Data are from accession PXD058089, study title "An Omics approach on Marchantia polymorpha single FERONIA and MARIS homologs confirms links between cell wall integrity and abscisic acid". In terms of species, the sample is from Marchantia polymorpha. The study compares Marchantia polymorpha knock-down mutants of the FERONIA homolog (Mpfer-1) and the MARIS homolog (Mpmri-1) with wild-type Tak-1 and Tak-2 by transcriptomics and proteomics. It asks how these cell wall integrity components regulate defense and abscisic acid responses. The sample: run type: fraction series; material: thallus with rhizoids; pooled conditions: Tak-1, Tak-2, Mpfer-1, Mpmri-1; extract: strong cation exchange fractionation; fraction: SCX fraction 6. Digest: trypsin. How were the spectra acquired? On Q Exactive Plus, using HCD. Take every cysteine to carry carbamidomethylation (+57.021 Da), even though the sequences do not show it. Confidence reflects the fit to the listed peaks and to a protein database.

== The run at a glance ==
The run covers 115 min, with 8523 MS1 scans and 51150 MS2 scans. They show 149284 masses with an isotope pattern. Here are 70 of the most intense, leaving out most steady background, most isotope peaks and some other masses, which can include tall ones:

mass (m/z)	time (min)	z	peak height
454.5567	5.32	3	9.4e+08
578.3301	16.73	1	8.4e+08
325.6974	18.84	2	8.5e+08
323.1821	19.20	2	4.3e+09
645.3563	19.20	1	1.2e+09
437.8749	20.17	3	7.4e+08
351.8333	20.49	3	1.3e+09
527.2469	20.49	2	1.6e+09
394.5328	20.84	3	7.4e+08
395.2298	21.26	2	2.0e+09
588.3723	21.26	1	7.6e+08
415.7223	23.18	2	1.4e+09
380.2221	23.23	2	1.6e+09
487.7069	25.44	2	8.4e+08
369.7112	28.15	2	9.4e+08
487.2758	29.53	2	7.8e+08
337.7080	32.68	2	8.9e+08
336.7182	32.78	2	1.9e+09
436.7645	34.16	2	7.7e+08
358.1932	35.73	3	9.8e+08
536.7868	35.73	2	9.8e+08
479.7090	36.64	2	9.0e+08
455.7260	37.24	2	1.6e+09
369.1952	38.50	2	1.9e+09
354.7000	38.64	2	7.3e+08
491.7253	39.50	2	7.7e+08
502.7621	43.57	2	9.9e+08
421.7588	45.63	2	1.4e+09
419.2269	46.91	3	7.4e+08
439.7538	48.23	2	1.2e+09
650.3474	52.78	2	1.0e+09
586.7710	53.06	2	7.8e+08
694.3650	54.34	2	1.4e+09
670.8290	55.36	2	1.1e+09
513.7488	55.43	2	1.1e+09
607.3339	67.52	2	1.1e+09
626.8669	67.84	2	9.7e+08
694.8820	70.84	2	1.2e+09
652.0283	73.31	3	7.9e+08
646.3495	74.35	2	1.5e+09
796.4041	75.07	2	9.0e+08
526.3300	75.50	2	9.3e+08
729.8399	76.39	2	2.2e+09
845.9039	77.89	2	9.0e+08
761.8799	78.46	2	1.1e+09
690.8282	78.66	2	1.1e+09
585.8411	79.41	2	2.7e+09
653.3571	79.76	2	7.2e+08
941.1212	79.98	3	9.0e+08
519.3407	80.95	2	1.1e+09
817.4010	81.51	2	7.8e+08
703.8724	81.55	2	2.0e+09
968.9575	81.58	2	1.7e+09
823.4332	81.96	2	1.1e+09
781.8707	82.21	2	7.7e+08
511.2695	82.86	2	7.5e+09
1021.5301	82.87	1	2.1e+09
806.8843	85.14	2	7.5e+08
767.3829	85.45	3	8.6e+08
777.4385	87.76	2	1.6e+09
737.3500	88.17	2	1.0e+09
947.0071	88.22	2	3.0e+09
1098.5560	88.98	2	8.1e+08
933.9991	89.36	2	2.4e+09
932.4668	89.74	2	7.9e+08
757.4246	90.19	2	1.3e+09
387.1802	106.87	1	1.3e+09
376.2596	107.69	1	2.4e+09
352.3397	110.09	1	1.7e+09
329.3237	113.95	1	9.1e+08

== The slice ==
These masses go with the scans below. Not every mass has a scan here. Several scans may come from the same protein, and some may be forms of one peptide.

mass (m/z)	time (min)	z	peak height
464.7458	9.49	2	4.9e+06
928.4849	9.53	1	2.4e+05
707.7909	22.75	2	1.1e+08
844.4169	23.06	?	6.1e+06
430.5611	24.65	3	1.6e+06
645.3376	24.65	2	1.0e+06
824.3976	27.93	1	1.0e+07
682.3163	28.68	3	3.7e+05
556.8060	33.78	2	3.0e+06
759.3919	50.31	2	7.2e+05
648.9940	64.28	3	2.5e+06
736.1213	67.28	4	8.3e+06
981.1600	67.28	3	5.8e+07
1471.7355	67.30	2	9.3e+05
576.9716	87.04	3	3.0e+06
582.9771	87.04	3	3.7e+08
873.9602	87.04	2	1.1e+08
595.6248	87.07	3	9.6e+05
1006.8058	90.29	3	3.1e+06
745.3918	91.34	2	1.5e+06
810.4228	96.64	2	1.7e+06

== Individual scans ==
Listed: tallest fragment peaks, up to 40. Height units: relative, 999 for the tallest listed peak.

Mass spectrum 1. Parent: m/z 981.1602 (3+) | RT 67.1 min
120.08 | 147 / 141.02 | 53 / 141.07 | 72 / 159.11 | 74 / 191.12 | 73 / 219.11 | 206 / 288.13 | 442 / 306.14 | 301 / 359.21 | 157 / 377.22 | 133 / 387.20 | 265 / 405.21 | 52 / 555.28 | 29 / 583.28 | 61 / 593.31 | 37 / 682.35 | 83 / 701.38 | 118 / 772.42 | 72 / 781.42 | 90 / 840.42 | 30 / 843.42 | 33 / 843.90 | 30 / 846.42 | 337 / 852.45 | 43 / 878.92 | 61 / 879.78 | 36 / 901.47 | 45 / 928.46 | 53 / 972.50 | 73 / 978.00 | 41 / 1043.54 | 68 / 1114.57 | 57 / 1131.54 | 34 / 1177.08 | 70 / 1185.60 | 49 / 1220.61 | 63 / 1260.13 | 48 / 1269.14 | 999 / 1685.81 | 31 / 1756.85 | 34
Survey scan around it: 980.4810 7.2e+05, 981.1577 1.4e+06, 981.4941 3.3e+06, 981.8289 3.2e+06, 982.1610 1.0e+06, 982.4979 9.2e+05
Interpretation: FASVPSGGGGGIVVASGGGGGGAAAAAEAPKAEEK 99%
Source protein: Uncharacterized protein (AXG93_1130s1180, A0A176VIV8)
Assignments: Imm-F 120.08, a2 191.12, b2 219.11, b3-H2O 288.13, b3 306.14, a4 377.22, b4-H2O 387.20, b4 405.21, y12++ 593.31, y6 701.38, y7 772.42, y21++ 878.92, y8 901.47, y22++ 928.46, y9 972.50, y23++ 978.00, y10 1043.54, y11 1114.57, y29++ 1177.08, y30++ 1220.61, b32-H2O++ 1260.13, b32++ 1269.14, b22 1685.81, b23 1756.85

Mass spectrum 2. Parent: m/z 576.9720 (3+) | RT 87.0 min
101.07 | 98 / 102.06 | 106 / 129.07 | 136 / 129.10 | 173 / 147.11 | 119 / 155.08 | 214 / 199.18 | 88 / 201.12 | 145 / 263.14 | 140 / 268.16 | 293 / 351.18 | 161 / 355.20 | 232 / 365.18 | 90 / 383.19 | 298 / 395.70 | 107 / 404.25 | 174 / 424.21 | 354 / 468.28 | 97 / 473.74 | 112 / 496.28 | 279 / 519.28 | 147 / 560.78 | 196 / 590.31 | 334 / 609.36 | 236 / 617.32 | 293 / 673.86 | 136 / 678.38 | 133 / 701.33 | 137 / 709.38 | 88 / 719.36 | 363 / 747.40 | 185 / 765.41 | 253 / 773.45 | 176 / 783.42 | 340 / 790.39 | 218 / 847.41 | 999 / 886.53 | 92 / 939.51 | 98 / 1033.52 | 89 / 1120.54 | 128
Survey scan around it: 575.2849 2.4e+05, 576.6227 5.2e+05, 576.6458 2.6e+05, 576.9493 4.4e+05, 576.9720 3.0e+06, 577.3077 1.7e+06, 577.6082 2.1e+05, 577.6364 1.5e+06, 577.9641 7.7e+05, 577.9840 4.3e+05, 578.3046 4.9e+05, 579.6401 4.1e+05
Interpretation: DLT(-h2o)AILSSVGAEADKEK 50%; D(-h2o)LTAILSSVGAEADKEK 40%
Too few site-determining ions to place the modification firmly.
Source protein: Uncharacterized protein (AXG93_1130s1180, A0A176VIV8)
Assignments (top candidate): int. GA-CO 101.07, Imm-E 102.06, int. GA 129.07, y1-H2O 129.10, y1 147.11, int. T(-h2o)A 155.08, a2 201.12, int. LT(-h2o)A 268.16, y6-H2O++ 351.18, a4 355.20, b4-H2O 365.18, b4 383.19, y7++ 395.70, y3 404.25, y8++ 424.21, a5 468.28, y9++ 473.74, b5 496.28, y4 519.28, y11++ 560.78, y5 590.31, b6 609.36, y12++ 617.32, y13++ 673.86, b7-H2O 678.38, y14++ 709.38, y6 719.36, b8-H2O 765.41, b8 783.42, y7 790.39, y8 847.41, b10 939.51, y10 1033.52, y11 1120.54

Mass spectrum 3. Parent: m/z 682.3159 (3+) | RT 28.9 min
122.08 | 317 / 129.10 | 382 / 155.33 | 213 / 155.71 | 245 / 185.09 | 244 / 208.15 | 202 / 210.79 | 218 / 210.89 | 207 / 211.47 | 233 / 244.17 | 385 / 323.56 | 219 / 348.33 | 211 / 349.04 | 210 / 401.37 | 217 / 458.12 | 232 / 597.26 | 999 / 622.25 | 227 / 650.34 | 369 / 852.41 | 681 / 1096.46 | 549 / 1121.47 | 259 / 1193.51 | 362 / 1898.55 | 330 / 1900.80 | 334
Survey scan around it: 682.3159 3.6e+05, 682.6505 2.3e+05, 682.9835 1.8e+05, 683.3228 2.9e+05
Interpretation: DKAEHSLAPSEDDAETTTK 60%; something unlisted 40%
Source protein: ATP-dependent RNA helicase (Mp_5g03860, A0AAF6BEP4), if the peptide is right
Assignments: y1-H2O 129.10, y11++ 597.26, y6 650.34, b8 852.41, y10 1096.46, y11 1193.51

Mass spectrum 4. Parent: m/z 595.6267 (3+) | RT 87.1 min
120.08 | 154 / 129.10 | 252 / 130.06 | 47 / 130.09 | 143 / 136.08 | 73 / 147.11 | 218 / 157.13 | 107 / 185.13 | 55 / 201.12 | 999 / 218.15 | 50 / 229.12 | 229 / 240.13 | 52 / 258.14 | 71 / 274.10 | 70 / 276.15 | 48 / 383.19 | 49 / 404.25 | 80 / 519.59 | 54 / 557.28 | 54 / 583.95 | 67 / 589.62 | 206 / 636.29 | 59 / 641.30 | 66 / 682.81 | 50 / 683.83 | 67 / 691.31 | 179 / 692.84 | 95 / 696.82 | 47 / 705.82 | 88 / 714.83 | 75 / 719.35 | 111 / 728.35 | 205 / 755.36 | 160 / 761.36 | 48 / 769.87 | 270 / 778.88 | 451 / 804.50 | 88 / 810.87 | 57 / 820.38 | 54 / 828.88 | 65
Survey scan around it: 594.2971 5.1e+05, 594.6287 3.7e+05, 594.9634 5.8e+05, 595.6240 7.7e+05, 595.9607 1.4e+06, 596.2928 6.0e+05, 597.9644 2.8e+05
Interpretation: DLTAILSSVGAEADKEK, carrying a potassium ion in place of a proton (+37.956 Da) at an undetermined site 40%; something unlisted 60%
Source protein: Uncharacterized protein (AXG93_1130s1180, A0A176VIV8), if the peptide is right
Assignments: y1-H2O 129.10, y1-NH3 130.09, y1 147.11, int. AI-CO 157.13, int. AI 185.13, a2 201.12, b2 229.12, y2-H2O 258.14, y2 276.15, b4-H2O 383.19, y3 404.25, y15+++ 519.59, y16+++ 557.28, p-H2O+++ 589.62, y12++ 636.29, y13-H2O++ 683.83, y13++ 692.84, y14-H2O++ 719.35, y14++ 728.35, b15++ 755.36, y15-H2O++ 769.87, y15++ 778.88, b16-H2O++ 810.87

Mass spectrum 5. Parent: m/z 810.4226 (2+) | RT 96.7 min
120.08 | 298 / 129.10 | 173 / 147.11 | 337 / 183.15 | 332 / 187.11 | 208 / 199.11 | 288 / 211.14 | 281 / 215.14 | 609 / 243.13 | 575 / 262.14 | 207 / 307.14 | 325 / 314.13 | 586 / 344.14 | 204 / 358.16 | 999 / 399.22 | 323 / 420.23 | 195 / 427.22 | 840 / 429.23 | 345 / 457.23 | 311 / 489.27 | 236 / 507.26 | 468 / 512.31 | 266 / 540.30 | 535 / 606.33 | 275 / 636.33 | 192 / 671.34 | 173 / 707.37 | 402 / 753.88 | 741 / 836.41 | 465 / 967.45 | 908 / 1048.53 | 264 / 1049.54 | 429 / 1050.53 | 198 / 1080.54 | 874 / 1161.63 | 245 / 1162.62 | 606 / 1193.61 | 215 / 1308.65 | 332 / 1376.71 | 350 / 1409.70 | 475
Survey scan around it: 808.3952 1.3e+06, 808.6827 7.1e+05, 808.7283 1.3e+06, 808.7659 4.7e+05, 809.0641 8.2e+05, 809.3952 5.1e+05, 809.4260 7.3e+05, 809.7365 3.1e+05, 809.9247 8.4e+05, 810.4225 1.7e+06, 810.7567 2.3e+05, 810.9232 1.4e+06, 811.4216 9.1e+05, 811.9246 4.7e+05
Interpretation: IPTDILMEAFNLDK 99%
Source protein: Germin-like protein (AXG93_2175s1920, A0A176W6C2)
Assignments: Imm-F 120.08, y1-H2O 129.10, y1 147.11, a2 183.15, int. PT 199.11, b2 211.14, y2 262.14, int. PTD 314.13, a4 399.22, b4 427.22, y4 489.27, a5 512.31, b5 540.30, y5 636.33, int. PTDILM 671.34, y6 707.37, y13++ 753.88, y7 836.41, y8 967.45, y9 1080.54, y11 1308.65, y12 1409.70

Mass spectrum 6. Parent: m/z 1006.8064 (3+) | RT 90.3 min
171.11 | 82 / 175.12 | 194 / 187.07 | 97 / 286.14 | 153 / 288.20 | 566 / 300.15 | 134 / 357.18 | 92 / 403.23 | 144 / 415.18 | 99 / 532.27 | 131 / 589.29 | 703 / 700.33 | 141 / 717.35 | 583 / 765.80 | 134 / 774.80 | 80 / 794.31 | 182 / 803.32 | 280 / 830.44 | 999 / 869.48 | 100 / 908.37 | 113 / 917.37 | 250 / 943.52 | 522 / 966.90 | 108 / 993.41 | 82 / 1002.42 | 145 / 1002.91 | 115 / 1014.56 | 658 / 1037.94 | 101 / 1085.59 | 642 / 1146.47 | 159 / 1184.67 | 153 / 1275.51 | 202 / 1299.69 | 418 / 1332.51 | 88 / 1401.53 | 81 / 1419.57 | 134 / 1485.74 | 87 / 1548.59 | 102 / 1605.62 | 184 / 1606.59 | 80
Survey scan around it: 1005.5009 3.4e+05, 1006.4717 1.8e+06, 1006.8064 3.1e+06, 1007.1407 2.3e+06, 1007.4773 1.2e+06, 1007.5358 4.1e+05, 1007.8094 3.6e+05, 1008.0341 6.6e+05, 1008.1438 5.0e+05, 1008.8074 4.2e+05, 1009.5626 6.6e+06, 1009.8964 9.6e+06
Interpretation: DAIATHYGDSDEGSEGIDVAAILQGEDLR as its M+1 isotope 99%
Source protein: Thioredoxin domain-containing protein (AXG93_4448s1140, A0A176VCP7)
Assignments: int. GI 171.11, y1 175.12, b2 187.07, int. GID 286.14, y2 288.20, b3 300.15, int. DVAA 357.18, y3 403.23, int. EGID 415.18, y4 532.27, y5 589.29, y6-NH3 700.33, y6 717.35, b15-H2O++ 765.80, b15++ 774.80, b16-H2O++ 794.31, b16++ 803.32, y7 830.44, b18-H2O++ 908.37, b18++ 917.37, y8 943.52, b19++ 966.90, b20-H2O++ 993.41, b20++ 1002.42, y9 1014.56, b21++ 1037.94, y10 1085.59, b11 1146.47, y11 1184.67, b12 1275.51, y12 1299.69, b14 1419.57, b15 1548.59, b16 1605.62

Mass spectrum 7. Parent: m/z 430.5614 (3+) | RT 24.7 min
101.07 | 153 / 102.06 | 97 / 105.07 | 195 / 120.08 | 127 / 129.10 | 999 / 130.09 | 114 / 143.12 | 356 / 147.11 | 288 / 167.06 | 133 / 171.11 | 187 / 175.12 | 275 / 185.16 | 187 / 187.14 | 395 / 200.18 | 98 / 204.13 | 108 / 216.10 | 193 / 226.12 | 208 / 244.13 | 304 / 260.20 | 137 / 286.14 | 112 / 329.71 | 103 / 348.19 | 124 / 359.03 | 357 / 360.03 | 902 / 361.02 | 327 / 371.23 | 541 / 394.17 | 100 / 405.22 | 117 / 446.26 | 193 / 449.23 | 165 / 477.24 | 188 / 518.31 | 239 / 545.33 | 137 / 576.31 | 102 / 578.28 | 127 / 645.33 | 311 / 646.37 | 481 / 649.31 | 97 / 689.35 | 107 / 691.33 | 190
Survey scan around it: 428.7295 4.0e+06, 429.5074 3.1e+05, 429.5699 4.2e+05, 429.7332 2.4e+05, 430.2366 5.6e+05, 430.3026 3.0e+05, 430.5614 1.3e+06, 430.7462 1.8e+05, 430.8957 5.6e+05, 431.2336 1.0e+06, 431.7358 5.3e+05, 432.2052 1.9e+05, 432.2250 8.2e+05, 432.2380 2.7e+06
Interpretation: GKDVIGAAETGSGK 90%
Source protein: ATP-dependent RNA helicase (Mp_5g03860, A0AAF6BEP4)
Assignments: Imm-E 102.06, y1-H2O 129.10, y1-NH3 130.09, y1 147.11, y2 204.13, y4 348.19, y5 449.23, y6 578.28, y7 649.31

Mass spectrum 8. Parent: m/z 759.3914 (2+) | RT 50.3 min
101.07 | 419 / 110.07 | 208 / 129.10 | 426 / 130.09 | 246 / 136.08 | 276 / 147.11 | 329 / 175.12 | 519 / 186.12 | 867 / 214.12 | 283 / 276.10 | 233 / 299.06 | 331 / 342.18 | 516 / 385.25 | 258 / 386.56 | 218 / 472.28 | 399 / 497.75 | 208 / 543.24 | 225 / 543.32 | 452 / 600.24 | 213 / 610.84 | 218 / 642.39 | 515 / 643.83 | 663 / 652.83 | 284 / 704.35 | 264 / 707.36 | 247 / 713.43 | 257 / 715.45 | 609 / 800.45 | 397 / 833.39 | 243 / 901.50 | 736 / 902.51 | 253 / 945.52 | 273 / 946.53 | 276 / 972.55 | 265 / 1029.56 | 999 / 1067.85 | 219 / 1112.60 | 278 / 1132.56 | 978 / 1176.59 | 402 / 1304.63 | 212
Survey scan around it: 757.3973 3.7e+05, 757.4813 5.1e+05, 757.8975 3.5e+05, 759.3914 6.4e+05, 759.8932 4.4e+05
Interpretation: NVQM(ox)GATSAVASPLR 99%
Source protein: starch synthase (Mp_3g25350, A0AAF6B4N0)
Assignments: Imm-Q 101.07, y1 175.12, a2 186.12, b2 214.12, int. QM(ox) 276.10, b3 342.18, y3 385.25, y4 472.28, y5 543.32, b6-NH3 600.24, y6 642.39, y13-H2O++ 643.83, y13++ 652.83, y7 713.43, y8 800.45, y9 901.50, y10 972.55, y11 1029.56, y12-CH4SO 1112.60, y12 1176.59

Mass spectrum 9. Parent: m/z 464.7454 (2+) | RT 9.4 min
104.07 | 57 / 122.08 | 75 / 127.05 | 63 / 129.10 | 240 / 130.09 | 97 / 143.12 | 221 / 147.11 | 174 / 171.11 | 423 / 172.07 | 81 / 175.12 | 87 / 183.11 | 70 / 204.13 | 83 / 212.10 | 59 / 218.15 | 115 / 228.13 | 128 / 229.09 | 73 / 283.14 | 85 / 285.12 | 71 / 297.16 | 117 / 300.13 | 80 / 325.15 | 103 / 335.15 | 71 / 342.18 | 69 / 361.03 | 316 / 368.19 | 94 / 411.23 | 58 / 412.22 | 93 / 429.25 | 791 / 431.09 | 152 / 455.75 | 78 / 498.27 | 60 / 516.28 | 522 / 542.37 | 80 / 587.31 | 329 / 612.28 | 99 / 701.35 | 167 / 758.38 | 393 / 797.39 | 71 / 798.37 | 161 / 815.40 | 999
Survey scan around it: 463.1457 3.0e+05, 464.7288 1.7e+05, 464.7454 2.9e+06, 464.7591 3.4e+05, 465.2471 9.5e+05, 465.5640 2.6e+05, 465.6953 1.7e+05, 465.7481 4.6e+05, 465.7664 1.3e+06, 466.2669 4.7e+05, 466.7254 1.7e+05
Interpretation: LGGNASPNAK 99%
Source protein: Uncharacterized protein (AXG93_1130s1180, A0A176VIV8)
Assignments: y1-H2O 129.10, y1-NH3 130.09, a2 143.12, y1 147.11, b2 171.11, int. GN 172.07, int. PN 212.10, y2 218.15, b3 228.13, int. GGN 229.09, int. PNA 283.14, int. GGNA 300.13, b4-NH3 325.15, b4 342.18, y4-H2O 411.23, y4-NH3 412.22, y4 429.25, y5-H2O 498.27, y5 516.28, y6 587.31, y7 701.35, y8 758.38, y9-H2O 797.39, y9-NH3 798.37, y9 815.40

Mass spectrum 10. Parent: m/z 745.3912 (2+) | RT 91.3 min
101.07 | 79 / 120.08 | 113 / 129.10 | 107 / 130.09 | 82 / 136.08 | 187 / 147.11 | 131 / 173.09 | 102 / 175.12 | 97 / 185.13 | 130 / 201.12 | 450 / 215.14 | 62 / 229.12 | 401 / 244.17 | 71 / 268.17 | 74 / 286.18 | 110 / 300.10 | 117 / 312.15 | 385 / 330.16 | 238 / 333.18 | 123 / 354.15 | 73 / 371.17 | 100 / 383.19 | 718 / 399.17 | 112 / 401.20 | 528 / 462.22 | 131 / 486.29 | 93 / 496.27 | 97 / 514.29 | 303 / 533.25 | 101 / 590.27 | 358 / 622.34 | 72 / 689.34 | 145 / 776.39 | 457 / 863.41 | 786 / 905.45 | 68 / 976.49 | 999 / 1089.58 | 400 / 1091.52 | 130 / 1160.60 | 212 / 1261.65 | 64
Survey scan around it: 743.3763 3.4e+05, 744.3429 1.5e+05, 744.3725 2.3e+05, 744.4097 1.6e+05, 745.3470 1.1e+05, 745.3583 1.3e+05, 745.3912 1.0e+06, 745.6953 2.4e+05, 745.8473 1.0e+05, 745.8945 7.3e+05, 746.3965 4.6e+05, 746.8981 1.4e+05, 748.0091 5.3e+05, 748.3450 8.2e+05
Interpretation: DLTAILSSVGAEADK 99%
Source protein: Uncharacterized protein (AXG93_1130s1180, A0A176VIV8)
Assignments: y1-H2O 129.10, y1-NH3 130.09, y1 147.11, int. TA 173.09, int. AI 185.13, a2 201.12, int. LT 215.14, b2 229.12, int. LTA-H2O 268.17, int. LTA 286.18, b3-H2O 312.15, b3 330.16, y3 333.18, b4-H2O 383.19, b4 401.20, y4 462.22, a5 486.29, b5-H2O 496.27, b5 514.29, y5 533.25, y6 590.27, y7 689.34, y9 863.41, y10 976.49, y11 1089.58, y12 1160.60, y13 1261.65

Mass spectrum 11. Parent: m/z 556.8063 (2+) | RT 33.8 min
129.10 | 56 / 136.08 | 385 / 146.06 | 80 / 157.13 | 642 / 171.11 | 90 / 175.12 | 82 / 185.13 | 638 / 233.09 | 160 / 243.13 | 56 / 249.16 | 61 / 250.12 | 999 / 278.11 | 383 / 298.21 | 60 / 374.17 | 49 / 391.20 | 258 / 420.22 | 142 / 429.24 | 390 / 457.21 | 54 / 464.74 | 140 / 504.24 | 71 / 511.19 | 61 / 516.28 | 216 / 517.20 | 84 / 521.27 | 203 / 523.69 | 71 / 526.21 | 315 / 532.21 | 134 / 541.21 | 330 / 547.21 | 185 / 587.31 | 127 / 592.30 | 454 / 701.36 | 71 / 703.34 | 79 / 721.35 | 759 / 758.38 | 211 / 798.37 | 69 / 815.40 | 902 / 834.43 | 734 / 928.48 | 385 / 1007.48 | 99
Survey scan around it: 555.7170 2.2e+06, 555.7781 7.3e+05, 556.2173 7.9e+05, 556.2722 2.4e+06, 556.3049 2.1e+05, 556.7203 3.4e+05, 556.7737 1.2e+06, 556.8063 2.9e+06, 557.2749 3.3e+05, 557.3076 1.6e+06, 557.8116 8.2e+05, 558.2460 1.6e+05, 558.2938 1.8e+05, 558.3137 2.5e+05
Relative to scan 9, this peptide measures about 184.12 Da heavier. Recurring here: scan 9's y4, y5, y6, y7, y8 and y9.
Interpretation: ALLGGNASPNAK 99%
Source protein: Uncharacterized protein (AXG93_1130s1180, A0A176VIV8)
Assignments: y1-H2O 129.10, a2 157.13, b2 185.13, b3 298.21, y4 429.24, y10++ 464.74, y5 516.28, y6 587.31, y7 701.36, y8 758.38, y9-NH3 798.37, y9 815.40, y10 928.48

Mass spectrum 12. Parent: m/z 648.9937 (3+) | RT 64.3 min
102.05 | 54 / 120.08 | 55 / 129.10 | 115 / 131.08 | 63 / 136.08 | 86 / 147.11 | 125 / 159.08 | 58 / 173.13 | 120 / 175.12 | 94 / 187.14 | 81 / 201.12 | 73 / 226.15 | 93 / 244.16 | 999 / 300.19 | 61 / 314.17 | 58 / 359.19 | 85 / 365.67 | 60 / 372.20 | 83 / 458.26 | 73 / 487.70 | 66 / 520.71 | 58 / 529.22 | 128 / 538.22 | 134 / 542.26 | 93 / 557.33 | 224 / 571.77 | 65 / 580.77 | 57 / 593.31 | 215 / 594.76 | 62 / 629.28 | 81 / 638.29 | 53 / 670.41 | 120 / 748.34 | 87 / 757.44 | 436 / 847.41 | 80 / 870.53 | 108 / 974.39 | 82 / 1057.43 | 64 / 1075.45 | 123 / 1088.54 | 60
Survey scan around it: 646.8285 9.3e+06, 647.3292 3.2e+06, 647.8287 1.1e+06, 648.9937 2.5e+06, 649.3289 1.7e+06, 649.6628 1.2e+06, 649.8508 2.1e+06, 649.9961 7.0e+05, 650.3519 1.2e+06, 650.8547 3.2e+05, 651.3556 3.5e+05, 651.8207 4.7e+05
Interpretation: GTGRPNM(ox)EDTLSIVVDPK 99%
Source protein: protein-serine/threonine phosphatase (Mp_7g02800, A0AAF6BVH8)
Assignments: Imm-E 102.05, y1-H2O 129.10, a2 131.08, y1 147.11, b2 159.08, int. LS-CO 173.13, int. LS 201.12, y2-H2O 226.15, y2 244.16, int. SIV 300.19, int. VVD 314.17, y3 359.19, b7++ 365.67, b4 372.20, y4 458.26, b9++ 487.70, b10-H2O++ 529.22, b10++ 538.22, y5 557.33, b11++ 594.76, b12-H2O++ 629.28, b12++ 638.29, y6 670.41, y7 757.44, y8 870.53, b9 974.39, b10-H2O 1057.43, b10 1075.45

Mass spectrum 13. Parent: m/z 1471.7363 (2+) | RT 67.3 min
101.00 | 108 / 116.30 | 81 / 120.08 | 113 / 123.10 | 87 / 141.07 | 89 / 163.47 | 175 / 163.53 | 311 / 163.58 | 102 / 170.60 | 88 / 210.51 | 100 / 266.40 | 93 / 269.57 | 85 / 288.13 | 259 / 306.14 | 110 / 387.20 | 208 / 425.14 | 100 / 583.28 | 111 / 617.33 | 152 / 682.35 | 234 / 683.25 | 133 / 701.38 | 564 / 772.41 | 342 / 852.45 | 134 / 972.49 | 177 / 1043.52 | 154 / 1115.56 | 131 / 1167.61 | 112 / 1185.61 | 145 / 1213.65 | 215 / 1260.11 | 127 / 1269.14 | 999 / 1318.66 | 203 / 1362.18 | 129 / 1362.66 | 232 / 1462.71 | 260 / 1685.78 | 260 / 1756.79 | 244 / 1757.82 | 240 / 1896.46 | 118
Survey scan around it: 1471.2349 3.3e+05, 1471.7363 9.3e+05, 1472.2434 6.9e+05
Interpretation: FASVPSGGGGGIVVASGGGGGGAAAAAEAPKAEEK as its M+1 isotope 90%
Source protein: Uncharacterized protein (AXG93_1130s1180, A0A176VIV8)
Assignments: Imm-F 120.08, b3-H2O 288.13, b3 306.14, b4-H2O 387.20, y6 701.38, y7 772.41, y9 972.49, y10 1043.52, b14-H2O 1167.61, b14 1185.61, b32-H2O++ 1260.11, b32++ 1269.14, y32++ 1318.66, y33++ 1362.18, p-NH3++ 1462.71, y20 1685.78

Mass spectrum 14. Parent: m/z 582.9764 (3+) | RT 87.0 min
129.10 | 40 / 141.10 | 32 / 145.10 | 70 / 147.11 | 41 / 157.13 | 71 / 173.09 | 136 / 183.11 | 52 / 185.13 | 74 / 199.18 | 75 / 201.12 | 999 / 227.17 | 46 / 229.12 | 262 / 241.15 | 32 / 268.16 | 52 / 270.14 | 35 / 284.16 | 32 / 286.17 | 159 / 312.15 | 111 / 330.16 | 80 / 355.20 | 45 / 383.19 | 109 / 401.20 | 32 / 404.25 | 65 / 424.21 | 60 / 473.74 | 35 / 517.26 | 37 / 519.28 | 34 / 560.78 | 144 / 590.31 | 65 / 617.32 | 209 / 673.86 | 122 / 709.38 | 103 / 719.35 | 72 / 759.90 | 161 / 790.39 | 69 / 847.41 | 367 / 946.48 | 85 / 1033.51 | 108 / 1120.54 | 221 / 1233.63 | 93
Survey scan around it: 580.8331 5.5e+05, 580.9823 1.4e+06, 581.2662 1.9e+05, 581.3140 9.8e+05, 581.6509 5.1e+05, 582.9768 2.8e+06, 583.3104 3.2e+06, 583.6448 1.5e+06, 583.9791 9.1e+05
Compared with scan 10, the neutral mass is about 257.14 Da heavier. The peaks in common include that scan's b2, b3, b4 and y1. Shifted by that mass: scan 10's y3 to 590.31 (y5 here), y4 to 719.35 (y6 here), y5 to 790.39 (y7 here), y6 to 847.41 (y8 here), y7 to 946.48 (y9 here).
Interpretation: DLTAILSSVGAEADKEK 99%
Source protein: Uncharacterized protein (AXG93_1130s1180, A0A176VIV8)
Assignments: y1-H2O 129.10, int. TA-CO 145.10, y1 147.11, int. AI-CO 157.13, int. TA 173.09, int. AI 185.13, int. IL-CO 199.18, a2 201.12, int. IL 227.17, b2 229.12, int. LTA-H2O 268.16, int. LTA 286.17, b3-H2O 312.15, b3 330.16, b4-H2O 383.19, b4 401.20, y3 404.25, y8++ 424.21, y9++ 473.74, y10++ 517.26, y4 519.28, y11++ 560.78, y5 590.31, y12++ 617.32, y13++ 673.86, y14++ 709.38, y6 719.35, y15++ 759.90, y7 790.39, y8 847.41, y9 946.48, y10 1033.51, y11 1120.54, y12 1233.63

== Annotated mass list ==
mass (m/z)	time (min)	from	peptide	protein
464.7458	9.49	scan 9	LGGNASPNAK	Uncharacterized protein (A0A176VIV8)
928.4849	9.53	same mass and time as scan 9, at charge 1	LGGNASPNAK	Uncharacterized protein (A0A176VIV8)
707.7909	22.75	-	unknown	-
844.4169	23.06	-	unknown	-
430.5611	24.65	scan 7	GKDVIGAAETGSGK	ATP-dependent RNA helicase (A0AAF6BEP4)
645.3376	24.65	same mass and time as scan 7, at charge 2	GKDVIGAAETGSGK	ATP-dependent RNA helicase (A0AAF6BEP4)
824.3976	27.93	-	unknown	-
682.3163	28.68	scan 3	DKAEHSLAPSEDDAETTTK (uncertain)	ATP-dependent RNA helicase (A0AAF6BEP4), if the peptide is right
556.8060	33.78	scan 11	ALLGGNASPNAK	Uncharacterized protein (A0A176VIV8)
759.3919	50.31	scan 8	NVQM(ox)GATSAVASPLR	starch synthase (A0AAF6B4N0)
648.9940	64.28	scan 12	GTGRPNM(ox)EDTLSIVVDPK	protein-serine/threonine phosphatase (A0AAF6BVH8)
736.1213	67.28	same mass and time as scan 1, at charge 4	FASVPSGGGGGIVVASGGGGGGAAAAAEAPKAEEK	Uncharacterized protein (A0A176VIV8)
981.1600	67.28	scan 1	FASVPSGGGGGIVVASGGGGGGAAAAAEAPKAEEK	Uncharacterized protein (A0A176VIV8)
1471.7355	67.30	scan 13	FASVPSGGGGGIVVASGGGGGGAAAAAEAPKAEEK as its M+1 isotope	Uncharacterized protein (A0A176VIV8)
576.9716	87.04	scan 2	DLT(-h2o)AILSSVGAEADKEK (site uncertain)	Uncharacterized protein (A0A176VIV8)
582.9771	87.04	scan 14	DLTAILSSVGAEADKEK	Uncharacterized protein (A0A176VIV8)
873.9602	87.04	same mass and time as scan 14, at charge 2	DLTAILSSVGAEADKEK	Uncharacterized protein (A0A176VIV8)
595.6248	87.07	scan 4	DLTAILSSVGAEADKEK and a potassium ion in place of a proton (+37.956 Da), position not fixed by the fragments (only a guess)	Uncharacterized protein (A0A176VIV8), if the peptide is right
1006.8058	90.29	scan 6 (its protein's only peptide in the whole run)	DAIATHYGDSDEGSEGIDVAAILQGEDLR as its M+1 isotope	Thioredoxin domain-containing protein (A0A176VCP7) (rests on one peptide)
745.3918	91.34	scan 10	DLTAILSSVGAEADK	Uncharacterized protein (A0A176VIV8)
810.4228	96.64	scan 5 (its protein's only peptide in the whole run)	IPTDILMEAFNLDK	Germin-like protein (A0A176W6C2) (rests on one peptide)

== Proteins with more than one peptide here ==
- Scans 1, 2, 9, 10, 11, 13 and 14: 5 peptides of Uncharacterized protein (AXG93_1130s1180, A0A176VIV8). These scans cover residues 10-38 and 62-96 of its 117 residues. Scan 4 may belong here too.